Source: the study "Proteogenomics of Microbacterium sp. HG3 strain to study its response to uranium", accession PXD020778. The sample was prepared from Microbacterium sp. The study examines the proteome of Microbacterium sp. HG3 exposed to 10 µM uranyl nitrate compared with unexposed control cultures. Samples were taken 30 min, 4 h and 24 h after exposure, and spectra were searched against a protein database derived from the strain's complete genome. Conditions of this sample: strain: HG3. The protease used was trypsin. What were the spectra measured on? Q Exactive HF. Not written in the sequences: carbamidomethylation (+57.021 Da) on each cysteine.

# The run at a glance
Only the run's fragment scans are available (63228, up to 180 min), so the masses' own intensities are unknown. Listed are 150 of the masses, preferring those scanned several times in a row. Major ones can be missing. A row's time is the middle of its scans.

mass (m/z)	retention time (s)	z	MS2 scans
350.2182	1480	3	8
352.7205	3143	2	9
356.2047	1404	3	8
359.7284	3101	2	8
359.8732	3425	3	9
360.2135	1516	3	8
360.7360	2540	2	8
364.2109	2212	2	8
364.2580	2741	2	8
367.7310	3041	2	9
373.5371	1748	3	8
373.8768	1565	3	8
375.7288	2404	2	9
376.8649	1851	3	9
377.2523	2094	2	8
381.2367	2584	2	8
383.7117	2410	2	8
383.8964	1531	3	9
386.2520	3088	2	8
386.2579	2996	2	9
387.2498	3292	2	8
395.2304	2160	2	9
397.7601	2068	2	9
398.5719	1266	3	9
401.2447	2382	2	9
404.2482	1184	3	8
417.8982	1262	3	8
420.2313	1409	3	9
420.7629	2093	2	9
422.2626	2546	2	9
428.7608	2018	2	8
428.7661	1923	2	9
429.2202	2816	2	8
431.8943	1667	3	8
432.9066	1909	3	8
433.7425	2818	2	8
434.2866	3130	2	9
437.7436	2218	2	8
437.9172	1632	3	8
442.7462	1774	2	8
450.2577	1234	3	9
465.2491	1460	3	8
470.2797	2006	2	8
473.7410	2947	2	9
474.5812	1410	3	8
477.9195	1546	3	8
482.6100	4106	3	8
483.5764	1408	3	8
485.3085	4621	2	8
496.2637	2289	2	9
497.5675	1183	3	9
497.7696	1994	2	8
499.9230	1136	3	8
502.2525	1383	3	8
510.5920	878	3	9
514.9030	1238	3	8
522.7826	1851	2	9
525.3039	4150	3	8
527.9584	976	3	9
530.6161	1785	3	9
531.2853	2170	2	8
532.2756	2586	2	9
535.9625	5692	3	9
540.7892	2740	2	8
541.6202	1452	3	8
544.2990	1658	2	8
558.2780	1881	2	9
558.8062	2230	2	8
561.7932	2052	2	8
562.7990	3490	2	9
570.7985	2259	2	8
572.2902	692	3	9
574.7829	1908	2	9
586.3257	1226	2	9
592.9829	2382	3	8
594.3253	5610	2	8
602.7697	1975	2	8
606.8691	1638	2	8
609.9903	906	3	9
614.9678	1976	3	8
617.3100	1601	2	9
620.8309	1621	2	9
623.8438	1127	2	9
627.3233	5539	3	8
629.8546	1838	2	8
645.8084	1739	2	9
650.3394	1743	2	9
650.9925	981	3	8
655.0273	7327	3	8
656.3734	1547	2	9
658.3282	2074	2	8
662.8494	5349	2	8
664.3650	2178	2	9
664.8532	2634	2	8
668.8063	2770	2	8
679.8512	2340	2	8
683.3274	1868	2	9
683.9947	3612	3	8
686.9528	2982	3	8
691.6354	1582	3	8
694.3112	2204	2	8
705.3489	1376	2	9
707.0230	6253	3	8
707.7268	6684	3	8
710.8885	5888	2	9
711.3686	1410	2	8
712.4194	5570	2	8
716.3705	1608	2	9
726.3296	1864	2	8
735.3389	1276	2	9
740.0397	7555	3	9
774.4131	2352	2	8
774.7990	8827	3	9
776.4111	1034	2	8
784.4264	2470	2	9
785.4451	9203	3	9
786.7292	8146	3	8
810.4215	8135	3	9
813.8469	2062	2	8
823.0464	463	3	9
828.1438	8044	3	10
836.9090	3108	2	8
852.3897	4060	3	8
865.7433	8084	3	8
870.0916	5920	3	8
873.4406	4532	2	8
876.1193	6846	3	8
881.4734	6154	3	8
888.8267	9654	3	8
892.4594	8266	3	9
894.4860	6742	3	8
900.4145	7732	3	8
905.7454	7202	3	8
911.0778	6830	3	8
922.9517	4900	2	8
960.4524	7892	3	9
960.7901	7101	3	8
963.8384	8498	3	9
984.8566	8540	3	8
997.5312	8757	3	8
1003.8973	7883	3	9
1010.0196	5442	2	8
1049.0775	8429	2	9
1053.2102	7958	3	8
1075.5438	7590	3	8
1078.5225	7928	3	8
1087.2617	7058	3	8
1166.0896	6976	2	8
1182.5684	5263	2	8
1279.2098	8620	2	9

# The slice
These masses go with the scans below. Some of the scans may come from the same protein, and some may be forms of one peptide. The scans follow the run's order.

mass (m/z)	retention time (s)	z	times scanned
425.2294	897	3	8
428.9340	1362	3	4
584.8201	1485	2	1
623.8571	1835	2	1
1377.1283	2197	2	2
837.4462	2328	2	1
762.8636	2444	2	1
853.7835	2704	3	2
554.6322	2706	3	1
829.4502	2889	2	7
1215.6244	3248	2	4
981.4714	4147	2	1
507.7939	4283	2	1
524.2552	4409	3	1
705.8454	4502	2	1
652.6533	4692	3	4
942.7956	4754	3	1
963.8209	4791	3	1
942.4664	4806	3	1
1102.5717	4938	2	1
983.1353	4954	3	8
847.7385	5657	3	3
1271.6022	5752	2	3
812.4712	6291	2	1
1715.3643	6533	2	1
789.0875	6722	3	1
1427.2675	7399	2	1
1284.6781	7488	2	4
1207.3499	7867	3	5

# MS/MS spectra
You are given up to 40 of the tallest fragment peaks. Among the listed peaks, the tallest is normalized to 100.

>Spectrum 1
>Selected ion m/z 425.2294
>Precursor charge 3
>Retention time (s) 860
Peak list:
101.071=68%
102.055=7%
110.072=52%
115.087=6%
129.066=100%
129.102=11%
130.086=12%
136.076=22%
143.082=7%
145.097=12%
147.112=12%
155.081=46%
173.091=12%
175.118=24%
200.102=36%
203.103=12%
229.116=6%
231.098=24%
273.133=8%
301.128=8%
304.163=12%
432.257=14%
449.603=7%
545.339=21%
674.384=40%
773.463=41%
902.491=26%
Proposed sequence: AGAATEVELKER
Est. probability: 0.99
Interpreted peaks: {"a2": 101.071, "Imm-E": 102.055, "AA-CO internal": 115.087, "b2": 129.066, "AA internal": 143.082, "AT-CO internal": 145.097, "AT-H2O internal": 155.081, "AT internal": 173.091, "y1": 175.118, "b3": 200.102, "TE-CO internal": 203.103, "EV internal": 229.116, "TE internal": 231.098, "y2": 304.163, "y3": 432.257, "y4": 545.339, "y5": 674.384, "y6": 773.463, "y7": 902.491}

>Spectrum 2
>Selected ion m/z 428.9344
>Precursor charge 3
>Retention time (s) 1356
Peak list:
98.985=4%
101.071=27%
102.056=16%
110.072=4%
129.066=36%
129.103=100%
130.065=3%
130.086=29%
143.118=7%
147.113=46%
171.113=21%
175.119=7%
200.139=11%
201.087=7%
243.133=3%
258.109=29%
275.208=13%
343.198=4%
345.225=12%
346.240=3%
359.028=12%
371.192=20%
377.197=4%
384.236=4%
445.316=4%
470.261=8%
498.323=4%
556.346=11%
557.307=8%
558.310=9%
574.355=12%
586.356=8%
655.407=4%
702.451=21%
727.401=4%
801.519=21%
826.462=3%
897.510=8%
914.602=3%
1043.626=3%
Proposed sequence: IGAELVKEVAKK
Est. probability: 0.99
Interpreted peaks: {"GA-CO internal": 101.071, "Imm-E": 102.056, "GA internal": 129.066, "y1-H2O": 129.103, "y1-NH3": 130.086, "a2": 143.118, "y1": 147.113, "b2": 171.113, "AK internal": 200.139, "AE internal": 201.087, "EL internal": 243.133, "GAE internal": 258.109, "y2": 275.208, "a4": 343.198, "b4": 371.192, "y4": 445.316, "y5-H2O": 556.346, "y5": 574.355, "y11++": 586.356, "y6": 702.451, "y7": 801.519, "y8": 914.602}

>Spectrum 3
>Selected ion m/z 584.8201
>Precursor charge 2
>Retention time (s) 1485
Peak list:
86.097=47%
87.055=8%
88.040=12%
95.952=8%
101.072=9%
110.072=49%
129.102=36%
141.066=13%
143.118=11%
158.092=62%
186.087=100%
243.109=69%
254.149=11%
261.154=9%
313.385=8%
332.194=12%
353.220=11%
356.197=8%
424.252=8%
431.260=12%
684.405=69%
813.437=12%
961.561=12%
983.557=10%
Proposed sequence: NAGLEPGVVANK
Est. probability: 0.99
Interpreted peaks: {"Imm-L/I": 86.097, "a1": 87.055, "y1-H2O": 129.102, "a2": 158.092, "b2": 186.087, "b3": 243.109, "PGV internal": 254.149, "y2": 261.154, "y3": 332.194, "PGVV internal": 353.220, "b4": 356.197, "y4": 431.260, "y7": 684.405, "y8": 813.437, "y10": 983.557}

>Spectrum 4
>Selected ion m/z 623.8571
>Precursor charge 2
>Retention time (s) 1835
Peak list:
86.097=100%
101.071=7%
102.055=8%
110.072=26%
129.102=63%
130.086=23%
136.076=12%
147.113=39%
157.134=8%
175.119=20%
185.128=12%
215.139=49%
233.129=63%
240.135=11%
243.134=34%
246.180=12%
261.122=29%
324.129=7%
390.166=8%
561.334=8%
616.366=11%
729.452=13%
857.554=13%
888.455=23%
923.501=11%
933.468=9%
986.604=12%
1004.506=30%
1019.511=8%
Proposed sequence: PYEKIGAELVK
Est. probability: 0.99
Interpreted peaks: {"Imm-L/I": 86.097, "Imm-E": 102.055, "y1-H2O": 129.102, "y1-NH3": 130.086, "Imm-Y": 136.076, "y1": 147.113, "EL-CO internal": 215.139, "a2": 233.129, "EL internal": 243.134, "y2": 246.180, "b2": 261.122, "b3": 390.166, "y6": 616.366, "y7": 729.452, "y8": 857.554, "b8": 888.455, "y9": 986.604}

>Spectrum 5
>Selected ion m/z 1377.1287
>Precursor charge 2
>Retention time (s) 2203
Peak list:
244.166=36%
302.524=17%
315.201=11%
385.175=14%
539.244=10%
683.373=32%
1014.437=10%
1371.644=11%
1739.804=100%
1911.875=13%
Proposed sequence: ADAEAPSAETAPAEASDSAGAEAPAEAAPK
Est. probability: 0.60
Interpreted peaks: {"y2": 244.166, "y3": 315.201, "y7": 683.373, "b11": 1014.437, "y15": 1371.644, "y19": 1739.804, "y21": 1911.875}

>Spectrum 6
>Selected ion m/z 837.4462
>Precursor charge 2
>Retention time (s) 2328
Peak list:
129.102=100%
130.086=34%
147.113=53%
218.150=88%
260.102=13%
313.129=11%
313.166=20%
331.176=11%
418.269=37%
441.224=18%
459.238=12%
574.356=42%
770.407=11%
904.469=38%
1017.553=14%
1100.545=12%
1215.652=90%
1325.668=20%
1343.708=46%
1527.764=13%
Proposed sequence: KW(ox)GAPTITNDGVSIAK
Est. probability: 0.75
Interpreted peaks: {"y1-H2O": 129.102, "y1-NH3": 130.086, "y1": 147.113, "y2": 218.150, "W(ox)G internal": 260.102, "b2-H2O": 313.166, "b2": 331.176, "y4": 418.269, "b4-H2O": 441.224, "b4": 459.238, "y6": 574.356, "b7": 770.407, "y9": 904.469, "y10": 1017.553, "b10": 1100.545, "y12": 1215.652, "b13-H2O": 1325.668, "y14": 1343.708, "b15": 1527.764}

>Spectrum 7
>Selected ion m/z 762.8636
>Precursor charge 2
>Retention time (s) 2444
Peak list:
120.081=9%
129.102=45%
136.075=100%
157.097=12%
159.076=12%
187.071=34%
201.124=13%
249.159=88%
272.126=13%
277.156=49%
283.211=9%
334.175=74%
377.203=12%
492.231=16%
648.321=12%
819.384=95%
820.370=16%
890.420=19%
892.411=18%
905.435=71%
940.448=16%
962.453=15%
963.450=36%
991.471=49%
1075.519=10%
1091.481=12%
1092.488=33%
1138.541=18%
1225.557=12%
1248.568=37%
Proposed sequence: GELSFTAPASESGSGK
Est. probability: 0.90
Interpreted peaks: {"Imm-F": 120.081, "y1-H2O": 129.102, "a2": 159.076, "b2": 187.071, "y9": 819.384, "y10": 890.420, "y11": 991.471, "y12": 1138.541, "y13": 1225.557}
Apparently also in the isolation window: LYGVEAAGDGVDTEK, 2+, precursor 762.37. Ions: b2 277.156, b3 334.175, y3 377.203, y4 492.231, y6 648.321, y8 820.370, y11 1091.481, b13 1248.568

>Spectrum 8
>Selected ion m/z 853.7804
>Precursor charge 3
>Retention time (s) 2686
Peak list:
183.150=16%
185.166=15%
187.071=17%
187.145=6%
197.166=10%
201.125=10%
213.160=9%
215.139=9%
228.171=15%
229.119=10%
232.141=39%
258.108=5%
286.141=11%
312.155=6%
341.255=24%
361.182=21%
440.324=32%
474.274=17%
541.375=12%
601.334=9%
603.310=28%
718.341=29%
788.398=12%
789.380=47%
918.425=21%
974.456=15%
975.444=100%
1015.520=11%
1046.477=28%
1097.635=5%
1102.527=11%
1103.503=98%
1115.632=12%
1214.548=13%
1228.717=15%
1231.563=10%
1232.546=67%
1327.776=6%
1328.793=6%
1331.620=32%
Proposed sequence: KVIVTKDETTIVEGAGEADQ(deam)IEGR
Est. probability: 0.98
Interpreted peaks: {"VI-CO internal": 185.166, "EG internal": 187.071, "TI-CO internal": 187.145, "VT internal": 201.125, "VI internal": 213.160, "TI internal": 215.139, "b2": 228.171, "VE internal": 229.119, "y2": 232.141, "EGA internal": 258.108, "VEG internal": 286.141, "b3": 341.255, "y3": 361.182, "b4": 440.324, "y4": 474.274, "b5": 541.375, "y5": 603.310, "y6": 718.341, "y7": 789.380, "y8": 918.425, "y9": 975.444, "y10": 1046.477, "b10-H2O": 1097.635, "y11": 1103.503, "b10": 1115.632, "y12-H2O": 1214.548, "b11": 1228.717, "y12": 1232.546, "b12": 1327.776, "y13": 1331.620}

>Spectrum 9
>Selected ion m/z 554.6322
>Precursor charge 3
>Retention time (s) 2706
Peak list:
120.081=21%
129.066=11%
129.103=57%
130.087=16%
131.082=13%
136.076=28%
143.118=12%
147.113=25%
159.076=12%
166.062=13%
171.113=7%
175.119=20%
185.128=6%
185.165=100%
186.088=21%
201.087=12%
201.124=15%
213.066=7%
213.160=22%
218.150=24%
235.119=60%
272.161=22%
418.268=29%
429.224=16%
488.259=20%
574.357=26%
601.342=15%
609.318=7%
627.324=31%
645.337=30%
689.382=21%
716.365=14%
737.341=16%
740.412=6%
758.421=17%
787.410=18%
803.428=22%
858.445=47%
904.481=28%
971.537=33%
Proposed sequence: KW(kyn)GAPTITNDGVSIAK
Est. probability: 0.85
Interpreted peaks: {"y1-H2O": 129.103, "y1-NH3": 130.087, "y1": 147.113, "y2-NH3": 201.124, "y2": 218.150, "SIA internal": 272.161, "y4": 418.268, "b4-H2O": 429.224, "y6": 574.357, "b6-H2O": 627.324, "b6": 645.337, "y7": 689.382, "b7-H2O": 740.412, "b7": 758.421, "y8": 803.428, "y9": 904.481}

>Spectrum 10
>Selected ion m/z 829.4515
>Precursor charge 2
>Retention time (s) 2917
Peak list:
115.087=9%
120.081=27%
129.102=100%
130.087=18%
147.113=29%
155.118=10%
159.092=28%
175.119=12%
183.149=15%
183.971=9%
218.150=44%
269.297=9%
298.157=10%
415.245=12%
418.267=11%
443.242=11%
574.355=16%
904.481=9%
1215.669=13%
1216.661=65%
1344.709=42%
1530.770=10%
Relative to scan 9, the neutral mass is about 3.99 Da lighter. Shared peaks include scan 9's y1, y2, y4, y6 and y9.
Proposed sequence: KWGAPTITNDGVSIAK
Est. probability: 0.90
Interpreted peaks: {"y1-H2O": 129.102, "y1-NH3": 130.087, "y1": 147.113, "Imm-W": 159.092, "y2": 218.150, "b2-NH3": 298.157, "a4": 415.245, "y4": 418.267, "b4": 443.242, "y6": 574.355, "y9": 904.481, "y12": 1215.669}

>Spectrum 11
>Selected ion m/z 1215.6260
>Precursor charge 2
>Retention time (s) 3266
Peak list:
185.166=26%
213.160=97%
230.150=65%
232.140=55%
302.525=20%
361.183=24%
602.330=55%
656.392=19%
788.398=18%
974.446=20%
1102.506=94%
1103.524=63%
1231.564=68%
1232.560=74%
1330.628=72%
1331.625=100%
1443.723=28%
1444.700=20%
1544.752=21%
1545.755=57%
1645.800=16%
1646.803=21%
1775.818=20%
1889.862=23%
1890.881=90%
Proposed sequence: VIVTKDETTIVEGAGEADQIEGR
Est. probability: 0.99
Interpreted peaks: {"a2": 185.166, "b2": 213.160, "TK internal": 230.150, "y2": 232.140, "y3": 361.183, "y5": 602.330, "b6": 656.392, "y7": 788.398, "y9": 974.446, "y11": 1102.506, "y12": 1231.564, "y12 iso1": 1232.560, "y13": 1330.628, "y13 iso1": 1331.625, "y14": 1443.723, "y15": 1544.752, "y16": 1645.800, "y16 iso1": 1646.803, "y18": 1889.862}

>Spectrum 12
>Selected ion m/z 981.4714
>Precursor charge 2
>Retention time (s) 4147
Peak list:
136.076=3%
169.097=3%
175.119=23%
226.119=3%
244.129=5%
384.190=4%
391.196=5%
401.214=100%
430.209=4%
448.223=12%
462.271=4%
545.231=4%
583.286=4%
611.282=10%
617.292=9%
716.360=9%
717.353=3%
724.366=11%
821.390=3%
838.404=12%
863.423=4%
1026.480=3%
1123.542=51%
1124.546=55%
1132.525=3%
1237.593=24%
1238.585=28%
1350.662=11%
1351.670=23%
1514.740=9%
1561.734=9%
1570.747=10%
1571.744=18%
Proposed sequence: FDKGYIN(deam)PYFVTDPER
Est. probability: 0.45
Not ruled out: FDKGYLN(deam)PYFVTDPER [0.45]
Leucine and isoleucine cannot be told apart here.
Interpreted peaks for the leading candidate: {"Imm-Y": 136.076, "y1": 175.119, "DK internal": 244.129, "y3-NH3": 384.190, "b3": 391.196, "y3": 401.214, "b4-H2O": 430.209, "b4": 448.223, "KGYI internal": 462.271, "a5": 583.286, "b5": 611.282, "y5": 617.292, "y6": 716.360, "b6": 724.366, "b7-H2O": 821.390, "y7": 863.423, "y8": 1026.480, "y9": 1123.542, "y9 iso1": 1124.546, "y10": 1238.585, "y11": 1351.670, "y12": 1514.740, "b13": 1561.734, "y13": 1571.744}

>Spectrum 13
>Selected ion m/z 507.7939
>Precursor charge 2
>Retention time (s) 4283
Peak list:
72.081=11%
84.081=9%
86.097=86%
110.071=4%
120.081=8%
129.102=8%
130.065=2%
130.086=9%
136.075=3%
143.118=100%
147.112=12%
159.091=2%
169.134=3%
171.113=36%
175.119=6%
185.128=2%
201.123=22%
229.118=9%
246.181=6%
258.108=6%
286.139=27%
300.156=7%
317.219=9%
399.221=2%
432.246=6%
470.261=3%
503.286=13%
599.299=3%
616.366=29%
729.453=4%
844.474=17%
Proposed sequence: GLN(deam)ILADAVK
Est. probability: 0.99
Interpreted peaks: {"Imm-V": 72.081, "Imm-K-NH3": 84.081, "Imm-L/I": 86.097, "y1-H2O": 129.102, "y1-NH3": 130.086, "a2": 143.118, "y1": 147.112, "b2": 171.113, "LA internal": 185.128, "LN(deam)-CO internal": 201.123, "LN(deam) internal": 229.118, "y2": 246.181, "ADA internal": 258.108, "b3": 286.139, "LAD internal": 300.156, "y3": 317.219, "b4": 399.221, "y4": 432.246, "y5": 503.286, "y6": 616.366, "y7": 729.453, "y8": 844.474}

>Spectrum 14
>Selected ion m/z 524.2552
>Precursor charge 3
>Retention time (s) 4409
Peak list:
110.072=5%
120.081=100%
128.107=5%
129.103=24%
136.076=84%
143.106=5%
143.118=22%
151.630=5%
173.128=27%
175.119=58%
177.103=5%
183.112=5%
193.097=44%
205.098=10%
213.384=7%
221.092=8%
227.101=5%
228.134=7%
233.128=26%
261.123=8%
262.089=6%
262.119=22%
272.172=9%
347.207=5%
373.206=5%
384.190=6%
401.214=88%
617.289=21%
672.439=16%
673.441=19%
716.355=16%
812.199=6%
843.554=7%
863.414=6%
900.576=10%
Proposed sequence: GYINPYFVTDPER
Est. probability: 0.50
Not ruled out: GYLNPYFVTDPER [0.50]
Leucine and isoleucine cannot be told apart here.
Interpreted peaks for the leading candidate: {"Imm-F": 120.081, "Imm-Y": 136.076, "y1": 175.119, "a2": 193.097, "b2": 221.092, "PE internal": 227.101, "IN internal": 228.134, "PY-CO internal": 233.128, "PY internal": 261.123, "y3-NH3": 384.190, "y3": 401.214, "y5": 617.289, "y6": 716.355}

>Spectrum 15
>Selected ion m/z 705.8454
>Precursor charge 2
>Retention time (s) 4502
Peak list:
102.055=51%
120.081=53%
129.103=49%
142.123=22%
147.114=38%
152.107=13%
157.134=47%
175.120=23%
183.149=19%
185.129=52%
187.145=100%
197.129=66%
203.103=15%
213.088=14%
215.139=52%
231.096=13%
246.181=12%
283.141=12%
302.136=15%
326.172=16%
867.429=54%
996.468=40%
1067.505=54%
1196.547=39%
Proposed sequence: LTEAEFDDLMVK
Est. probability: 0.99
Interpreted peaks: {"Imm-E": 102.055, "Imm-F": 120.081, "y1-H2O": 129.103, "y1": 147.114, "a2": 187.145, "b2-H2O": 197.129, "TE-CO internal": 203.103, "TE-H2O internal": 213.088, "b2": 215.139, "TE internal": 231.096, "y2": 246.181, "TEA internal": 302.136, "b3-H2O": 326.172, "y7": 867.429, "y8": 996.468, "y9": 1067.505, "y10": 1196.547}

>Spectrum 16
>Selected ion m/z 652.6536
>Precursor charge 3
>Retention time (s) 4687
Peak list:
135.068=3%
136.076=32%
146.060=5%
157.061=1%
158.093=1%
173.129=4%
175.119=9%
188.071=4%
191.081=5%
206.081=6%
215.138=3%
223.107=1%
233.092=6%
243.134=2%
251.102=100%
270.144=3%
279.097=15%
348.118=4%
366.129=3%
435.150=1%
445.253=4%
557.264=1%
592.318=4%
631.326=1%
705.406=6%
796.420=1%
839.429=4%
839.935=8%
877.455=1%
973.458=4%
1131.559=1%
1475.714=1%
Proposed sequence: DYSSLEIDRGDLFGNVR
Est. probability: 0.99
Interpreted peaks: {"Imm-Y": 136.076, "y1-NH3": 158.093, "y1": 175.119, "LE-CO internal": 215.138, "LE internal": 243.134, "a2": 251.102, "b2": 279.097, "b3-H2O": 348.118, "b3": 366.129, "b4-H2O": 435.150, "y4": 445.253, "y5": 592.318, "y11++": 631.326, "y6": 705.406, "y15++": 839.429, "y8": 877.455, "y10-NH3": 1131.559}

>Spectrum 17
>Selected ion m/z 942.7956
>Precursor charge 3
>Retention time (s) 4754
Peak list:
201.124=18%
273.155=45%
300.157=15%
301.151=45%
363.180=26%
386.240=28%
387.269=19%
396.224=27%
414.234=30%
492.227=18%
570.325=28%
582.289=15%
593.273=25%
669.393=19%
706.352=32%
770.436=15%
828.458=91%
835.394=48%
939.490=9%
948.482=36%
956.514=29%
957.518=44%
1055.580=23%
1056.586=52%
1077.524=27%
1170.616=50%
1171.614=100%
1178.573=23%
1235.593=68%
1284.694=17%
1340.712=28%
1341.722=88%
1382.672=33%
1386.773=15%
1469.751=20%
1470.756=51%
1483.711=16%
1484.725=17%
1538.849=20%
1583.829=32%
Proposed sequence: VGKEGVVTVEESQ(deam)TFGTELELTEGMR
Est. probability: 0.50
Not ruled out: VGKEGVVTVEESQTFGTELELTEGMR selected as M+1 [0.40]
A deamidated peptide is hard to tell from a heavier isotope of the unmodified one.
Interpreted peaks for the leading candidate: {"y3": 363.180, "a4": 386.240, "b4-H2O": 396.224, "b4": 414.234, "y4": 492.227, "b6": 570.325, "y5": 593.273, "b7": 669.393, "y6": 706.352, "b8": 770.436, "y7": 835.394, "y8": 948.482, "y9": 1077.524, "y10": 1178.573, "y11": 1235.593, "y12": 1382.672, "y13": 1483.711, "y13 iso1": 1484.725}

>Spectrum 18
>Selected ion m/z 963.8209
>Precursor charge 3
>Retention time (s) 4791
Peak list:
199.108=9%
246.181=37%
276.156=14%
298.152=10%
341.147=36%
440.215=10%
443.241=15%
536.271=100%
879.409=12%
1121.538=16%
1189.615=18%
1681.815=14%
Proposed sequence: KWGAPTITNDGVSIAKEIELDDPYEK
Est. probability: 0.60
Interpreted peaks: {"PT internal": 199.108, "y2": 276.156, "b2-NH3": 298.152, "y7++": 440.215, "b4": 443.241, "y4": 536.271, "y7": 879.409, "y9": 1121.538}

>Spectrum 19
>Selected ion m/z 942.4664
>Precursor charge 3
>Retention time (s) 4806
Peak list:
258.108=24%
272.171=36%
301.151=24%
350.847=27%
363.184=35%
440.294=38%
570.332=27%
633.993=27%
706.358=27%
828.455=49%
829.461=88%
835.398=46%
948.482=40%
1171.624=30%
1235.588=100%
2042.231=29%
Proposed sequence: VGKEGVVTVEESQTFGTELELTEGMR
Est. probability: 0.60
Interpreted peaks: {"y3": 363.184, "b6": 570.332, "y6": 706.358, "y7": 835.398, "y8": 948.482, "y11": 1235.588}

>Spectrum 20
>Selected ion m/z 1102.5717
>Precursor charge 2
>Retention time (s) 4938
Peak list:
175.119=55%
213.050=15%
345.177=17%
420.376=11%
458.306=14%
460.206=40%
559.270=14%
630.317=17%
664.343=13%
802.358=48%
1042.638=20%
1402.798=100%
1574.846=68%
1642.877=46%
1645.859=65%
Proposed sequence: KTDDVAGDGTTTATVLAQ(deam)ALVR
Est. probability: 0.85
Interpreted peaks: {"y1": 175.119, "b3": 345.177, "y4": 458.306, "b4": 460.206, "b5": 559.270, "b6": 630.317, "b8": 802.358, "y10": 1042.638, "y14": 1402.798, "y16": 1574.846, "y17": 1645.859}

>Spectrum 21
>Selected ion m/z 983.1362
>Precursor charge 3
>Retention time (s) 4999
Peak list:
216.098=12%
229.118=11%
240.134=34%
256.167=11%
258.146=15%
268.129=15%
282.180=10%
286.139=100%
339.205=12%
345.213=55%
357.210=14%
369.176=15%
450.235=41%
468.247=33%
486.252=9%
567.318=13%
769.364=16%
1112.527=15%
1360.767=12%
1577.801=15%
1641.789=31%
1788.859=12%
Proposed sequence: EGVVTVEESQTFGTELELTEGM(ox)RFDK
Est. probability: 0.60
Interpreted peaks: {"SQ internal": 216.098, "VE internal": 229.118, "GVV internal": 256.167, "a3": 258.146, "b3-H2O": 268.129, "b3": 286.139, "GVVT internal": 357.210, "b5-H2O": 468.247, "b5": 486.252, "b6-H2O": 567.318, "y6": 769.364, "y9": 1112.527, "y14": 1641.789, "y15": 1788.859}

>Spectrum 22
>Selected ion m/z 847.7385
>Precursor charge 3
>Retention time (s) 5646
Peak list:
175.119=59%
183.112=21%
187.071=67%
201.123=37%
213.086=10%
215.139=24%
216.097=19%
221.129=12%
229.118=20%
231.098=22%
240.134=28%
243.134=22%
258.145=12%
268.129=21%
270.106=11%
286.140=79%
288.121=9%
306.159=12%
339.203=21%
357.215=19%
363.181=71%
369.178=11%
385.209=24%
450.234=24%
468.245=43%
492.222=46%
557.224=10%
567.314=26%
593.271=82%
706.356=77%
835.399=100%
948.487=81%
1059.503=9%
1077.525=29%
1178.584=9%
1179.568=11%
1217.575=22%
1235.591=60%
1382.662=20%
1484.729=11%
Proposed sequence: EGVVTVEESQTFGTELELTEGMR
Est. probability: 0.99
Interpreted peaks: {"y1": 175.119, "VT-H2O internal": 183.112, "b2": 187.071, "VT internal": 201.123, "TE-H2O internal": 213.086, "LT internal": 215.139, "SQ internal": 216.097, "VE internal": 229.118, "TE internal": 231.098, "EL internal": 243.134, "a3": 258.145, "b3-H2O": 268.129, "GTE-H2O internal": 270.106, "b3": 286.140, "GTE internal": 288.121, "y2": 306.159, "a4": 357.215, "y3": 363.181, "b4": 385.209, "b5-H2O": 468.245, "y4": 492.222, "b6-H2O": 567.314, "y5": 593.271, "y6": 706.356, "y7": 835.399, "y8": 948.487, "y9": 1077.525, "y11-H2O": 1217.575, "y11": 1235.591, "y12": 1382.662}

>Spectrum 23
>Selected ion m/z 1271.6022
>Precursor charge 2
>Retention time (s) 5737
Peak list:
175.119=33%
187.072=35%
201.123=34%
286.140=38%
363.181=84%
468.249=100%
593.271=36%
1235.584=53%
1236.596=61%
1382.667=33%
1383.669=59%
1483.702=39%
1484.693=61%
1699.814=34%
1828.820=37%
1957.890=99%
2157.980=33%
Relative to scan 22, this peptide measures about 1.00 Da heavier. Recurring here: that scan's b2, b3, y1, y3, y5, y11 and y12.
Proposed sequence: EGVVTVEESQ(deam)TFGTELELTEGMR
Est. probability: 0.90
Interpreted peaks: {"y1": 175.119, "b2": 187.072, "VT internal": 201.123, "b3": 286.140, "y3": 363.181, "b5-H2O": 468.249, "y5": 593.271, "y11": 1235.584, "y11 iso1": 1236.596, "y12": 1382.667, "y13": 1483.702, "y13 iso1": 1484.693, "y15": 1699.814, "y16": 1828.820, "y17": 1957.890, "y19": 2157.980}

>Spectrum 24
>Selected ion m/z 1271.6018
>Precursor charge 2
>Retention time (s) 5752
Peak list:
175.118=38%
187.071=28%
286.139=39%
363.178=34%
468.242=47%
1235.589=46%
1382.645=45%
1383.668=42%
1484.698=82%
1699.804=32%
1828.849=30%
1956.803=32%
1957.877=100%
Proposed sequence: EGVVTVEESQ(deam)TFGTELELTEGMR
Est. probability: 0.50
Interpreted peaks: {"y1": 175.118, "b2": 187.071, "b3": 286.139, "y3": 363.178, "b5-H2O": 468.242, "y11": 1235.589, "y12": 1382.645, "y15": 1699.804, "y16": 1828.849, "y17": 1957.877}

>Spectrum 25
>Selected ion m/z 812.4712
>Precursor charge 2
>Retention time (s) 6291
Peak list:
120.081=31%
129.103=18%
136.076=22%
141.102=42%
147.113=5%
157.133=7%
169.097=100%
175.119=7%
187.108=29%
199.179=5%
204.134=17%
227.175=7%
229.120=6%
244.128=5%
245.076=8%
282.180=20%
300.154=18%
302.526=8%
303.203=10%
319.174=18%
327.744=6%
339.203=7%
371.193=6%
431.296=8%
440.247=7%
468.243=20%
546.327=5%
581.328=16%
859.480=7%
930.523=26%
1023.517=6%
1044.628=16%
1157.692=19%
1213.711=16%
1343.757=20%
Proposed sequence: PAIGELIAEAIDKVGK
Est. probability: 0.99
Interpreted peaks: {"y1-H2O": 129.103, "a2": 141.102, "y1": 147.113, "b2": 169.097, "y2-NH3": 187.108, "LI-CO internal": 199.179, "y2": 204.134, "LI internal": 227.175, "DK internal": 244.128, "b3": 282.180, "IGE internal": 300.154, "y3": 303.203, "b4": 339.203, "AIGE internal": 371.193, "y4": 431.296, "a5": 440.247, "b5": 468.243, "y5": 546.327, "b6": 581.328, "y8": 859.480, "y9": 930.523}

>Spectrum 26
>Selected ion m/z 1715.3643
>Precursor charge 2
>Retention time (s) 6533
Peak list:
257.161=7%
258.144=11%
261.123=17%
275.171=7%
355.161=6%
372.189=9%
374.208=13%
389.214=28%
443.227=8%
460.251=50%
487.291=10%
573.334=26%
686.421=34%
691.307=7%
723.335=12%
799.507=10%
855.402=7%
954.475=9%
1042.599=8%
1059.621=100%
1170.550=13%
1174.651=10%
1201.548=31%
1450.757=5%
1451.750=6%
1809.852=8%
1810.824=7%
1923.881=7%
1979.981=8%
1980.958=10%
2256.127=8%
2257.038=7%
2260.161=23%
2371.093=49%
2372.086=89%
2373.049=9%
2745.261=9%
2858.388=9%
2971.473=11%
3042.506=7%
Proposed sequence: GYINPYFVTDPERQEAVFEDPYILIANQK
Est. probability: 0.45
Not ruled out: GYLNPYFVTDPERQEAVFEDPYILIANQK [0.45]
Leucine and isoleucine cannot be told apart here.
Interpreted peaks for the leading candidate: {"y2-H2O": 257.161, "y2-NH3": 258.144, "PY internal": 261.123, "y2": 275.171, "y3-NH3": 372.189, "PYI internal": 374.208, "y3": 389.214, "y4-NH3": 443.227, "y4": 460.251, "PYIL internal": 487.291, "y5": 573.334, "y6": 686.421, "b6-NH3": 691.307, "PYFVTD internal": 723.335, "y7": 799.507, "b7": 855.402, "b8": 954.475, "y9-NH3": 1042.599, "y9": 1059.621, "b10": 1170.550, "y10": 1174.651, "y12": 1450.757, "y12 iso1": 1451.750, "b15": 1809.852, "y19": 2260.161, "b20": 2371.093, "b20 iso1": 2372.086}

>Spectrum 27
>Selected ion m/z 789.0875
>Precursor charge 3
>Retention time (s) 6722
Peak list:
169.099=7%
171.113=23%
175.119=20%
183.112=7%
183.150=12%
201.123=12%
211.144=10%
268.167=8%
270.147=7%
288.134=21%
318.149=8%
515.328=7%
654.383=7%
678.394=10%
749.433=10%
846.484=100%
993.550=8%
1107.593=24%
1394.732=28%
Proposed sequence: not identified

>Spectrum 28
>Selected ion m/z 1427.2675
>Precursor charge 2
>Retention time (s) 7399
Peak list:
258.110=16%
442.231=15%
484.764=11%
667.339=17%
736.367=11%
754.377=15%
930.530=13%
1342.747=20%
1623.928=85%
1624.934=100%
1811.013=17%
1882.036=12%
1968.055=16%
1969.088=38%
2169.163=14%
Proposed sequence: EQIAATASISAADPAIGELIAEAIDKVGK selected as M+1
Est. probability: 0.60
Interpreted peaks: {"b2": 258.110, "b4": 442.231, "b7-H2O": 667.339, "b8-H2O": 754.377, "y9": 930.530, "y13": 1342.747, "y16": 1623.928, "y16 iso1": 1624.934, "y20": 1968.055}

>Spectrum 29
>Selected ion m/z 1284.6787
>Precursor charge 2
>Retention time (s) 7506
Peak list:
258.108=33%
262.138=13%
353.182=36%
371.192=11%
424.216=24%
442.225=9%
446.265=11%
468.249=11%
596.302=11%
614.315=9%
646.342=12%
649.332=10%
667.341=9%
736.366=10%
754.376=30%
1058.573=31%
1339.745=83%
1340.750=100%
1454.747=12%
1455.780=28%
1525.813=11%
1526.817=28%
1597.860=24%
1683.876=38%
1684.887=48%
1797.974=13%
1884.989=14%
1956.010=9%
Proposed sequence: EQIAATASISAADPAIGELIAEAIDK
Est. probability: 0.90
Interpreted peaks: {"b2": 258.108, "y2": 262.138, "b3-H2O": 353.182, "b3": 371.192, "b4-H2O": 424.216, "b4": 442.225, "y4": 446.265, "b6-H2O": 596.302, "b6": 614.315, "y6": 646.342, "b7-H2O": 667.341, "b8-H2O": 754.376, "y10": 1058.573, "y13": 1339.745, "y13 iso1": 1340.750, "y15": 1525.813, "y17": 1683.876, "y17 iso1": 1684.887}

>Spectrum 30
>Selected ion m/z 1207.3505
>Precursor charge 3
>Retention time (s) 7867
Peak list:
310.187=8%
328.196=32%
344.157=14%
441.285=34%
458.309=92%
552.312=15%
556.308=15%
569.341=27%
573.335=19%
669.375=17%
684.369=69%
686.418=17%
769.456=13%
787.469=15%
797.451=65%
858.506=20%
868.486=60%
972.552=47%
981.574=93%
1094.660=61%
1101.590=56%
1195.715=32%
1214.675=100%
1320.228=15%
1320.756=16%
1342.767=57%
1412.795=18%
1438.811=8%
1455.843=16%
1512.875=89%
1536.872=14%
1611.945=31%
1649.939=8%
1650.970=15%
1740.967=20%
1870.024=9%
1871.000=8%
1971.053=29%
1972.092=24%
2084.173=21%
Proposed sequence: KAQLQDIAILTGGQVITEEVGLKLENATLDLLGR
Est. probability: 0.99
Interpreted peaks: {"b3-H2O": 310.187, "b3": 328.196, "TGGQ internal": 344.157, "b4": 441.285, "y4": 458.309, "b5-NH3": 552.312, "y5-NH3": 556.308, "b5": 569.341, "y5": 573.335, "b6": 684.369, "y6": 686.418, "y7-H2O": 769.456, "y7": 787.469, "b7": 797.451, "y8": 858.506, "b8": 868.486, "y9": 972.552, "b9": 981.574, "b10": 1094.660, "y10": 1101.590, "b11": 1195.715, "y11": 1214.675, "y25++": 1320.228, "y12": 1342.767, "y13-NH3": 1438.811, "y13": 1455.843, "y14": 1512.875, "b15": 1536.872, "y15": 1611.945, "b16": 1649.939, "y16": 1740.967, "y17": 1870.024, "y18": 1971.053, "y19": 2084.173}

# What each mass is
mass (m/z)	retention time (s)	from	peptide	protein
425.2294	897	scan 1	AGAATEVELKER	groL
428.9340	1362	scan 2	IGAELVKEVAKK	groL
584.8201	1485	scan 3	NAGLEPGVVANK	groL
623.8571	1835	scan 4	PYEKIGAELVK	groL
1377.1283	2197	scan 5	ADAEAPSAETAPAEASDSAGAEAPAEAAPK (uncertain)	-
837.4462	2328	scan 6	KW(ox)GAPTITNDGVSIAK (uncertain)	groL, if the peptide is right
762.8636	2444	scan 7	GELSFTAPASESGSGK	-
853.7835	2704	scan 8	KVIVTKDETTIVEGAGEADQ(deam)IEGR	groL
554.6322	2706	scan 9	KW(kyn)GAPTITNDGVSIAK	groL
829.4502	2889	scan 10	KWGAPTITNDGVSIAK	groL
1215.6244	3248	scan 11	VIVTKDETTIVEGAGEADQIEGR	groL
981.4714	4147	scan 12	FDKGYIN(deam)PYFVTDPER (I or L uncertain)	groL
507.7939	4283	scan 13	GLN(deam)ILADAVK	groL
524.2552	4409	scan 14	GYINPYFVTDPER (I or L uncertain)	groL
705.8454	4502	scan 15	LTEAEFDDLMVK	-
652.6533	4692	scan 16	DYSSLEIDRGDLFGNVR	-
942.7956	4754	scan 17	VGKEGVVTVEESQ(deam)TFGTELELTEGMR (uncertain)	groL
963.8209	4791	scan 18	KWGAPTITNDGVSIAKEIELDDPYEK (uncertain)	groL, if the peptide is right
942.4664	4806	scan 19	VGKEGVVTVEESQTFGTELELTEGMR (uncertain)	groL, if the peptide is right
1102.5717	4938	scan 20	KTDDVAGDGTTTATVLAQ(deam)ALVR	groL
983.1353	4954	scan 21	EGVVTVEESQTFGTELELTEGM(ox)RFDK (uncertain)	groL, if the peptide is right
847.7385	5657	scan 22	EGVVTVEESQTFGTELELTEGMR	groL
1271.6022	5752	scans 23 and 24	EGVVTVEESQ(deam)TFGTELELTEGMR	groL
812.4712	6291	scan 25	PAIGELIAEAIDKVGK	groL
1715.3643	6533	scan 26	GYINPYFVTDPERQEAVFEDPYILIANQK (I or L uncertain)	groL
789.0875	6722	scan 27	no label	-
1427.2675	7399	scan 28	EQIAATASISAADPAIGELIAEAIDKVGK selected as M+1 (uncertain)	groL, if the peptide is right
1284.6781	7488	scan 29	EQIAATASISAADPAIGELIAEAIDK	groL
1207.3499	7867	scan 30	KAQLQDIAILTGGQVITEEVGLKLENATLDLLGR	groL

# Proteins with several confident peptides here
- Scans 1, 2, 3, 4, 8, 9, 10, 11, 12, 13, 14, 17, 20, 22, 23, 25, 26, 29 and 30: 17 peptides of Chaperonin GroEL (groL, A0ACD4B3T3, Microbacterium maritypicum). These scans cover residues 18-27, 42-57, 64-100, 141-224, 284-317, 320-343, 379-390 and 455-466 of its 539 residues. Scans 6, 18, 19, 21, 24 and 28 may belong here too.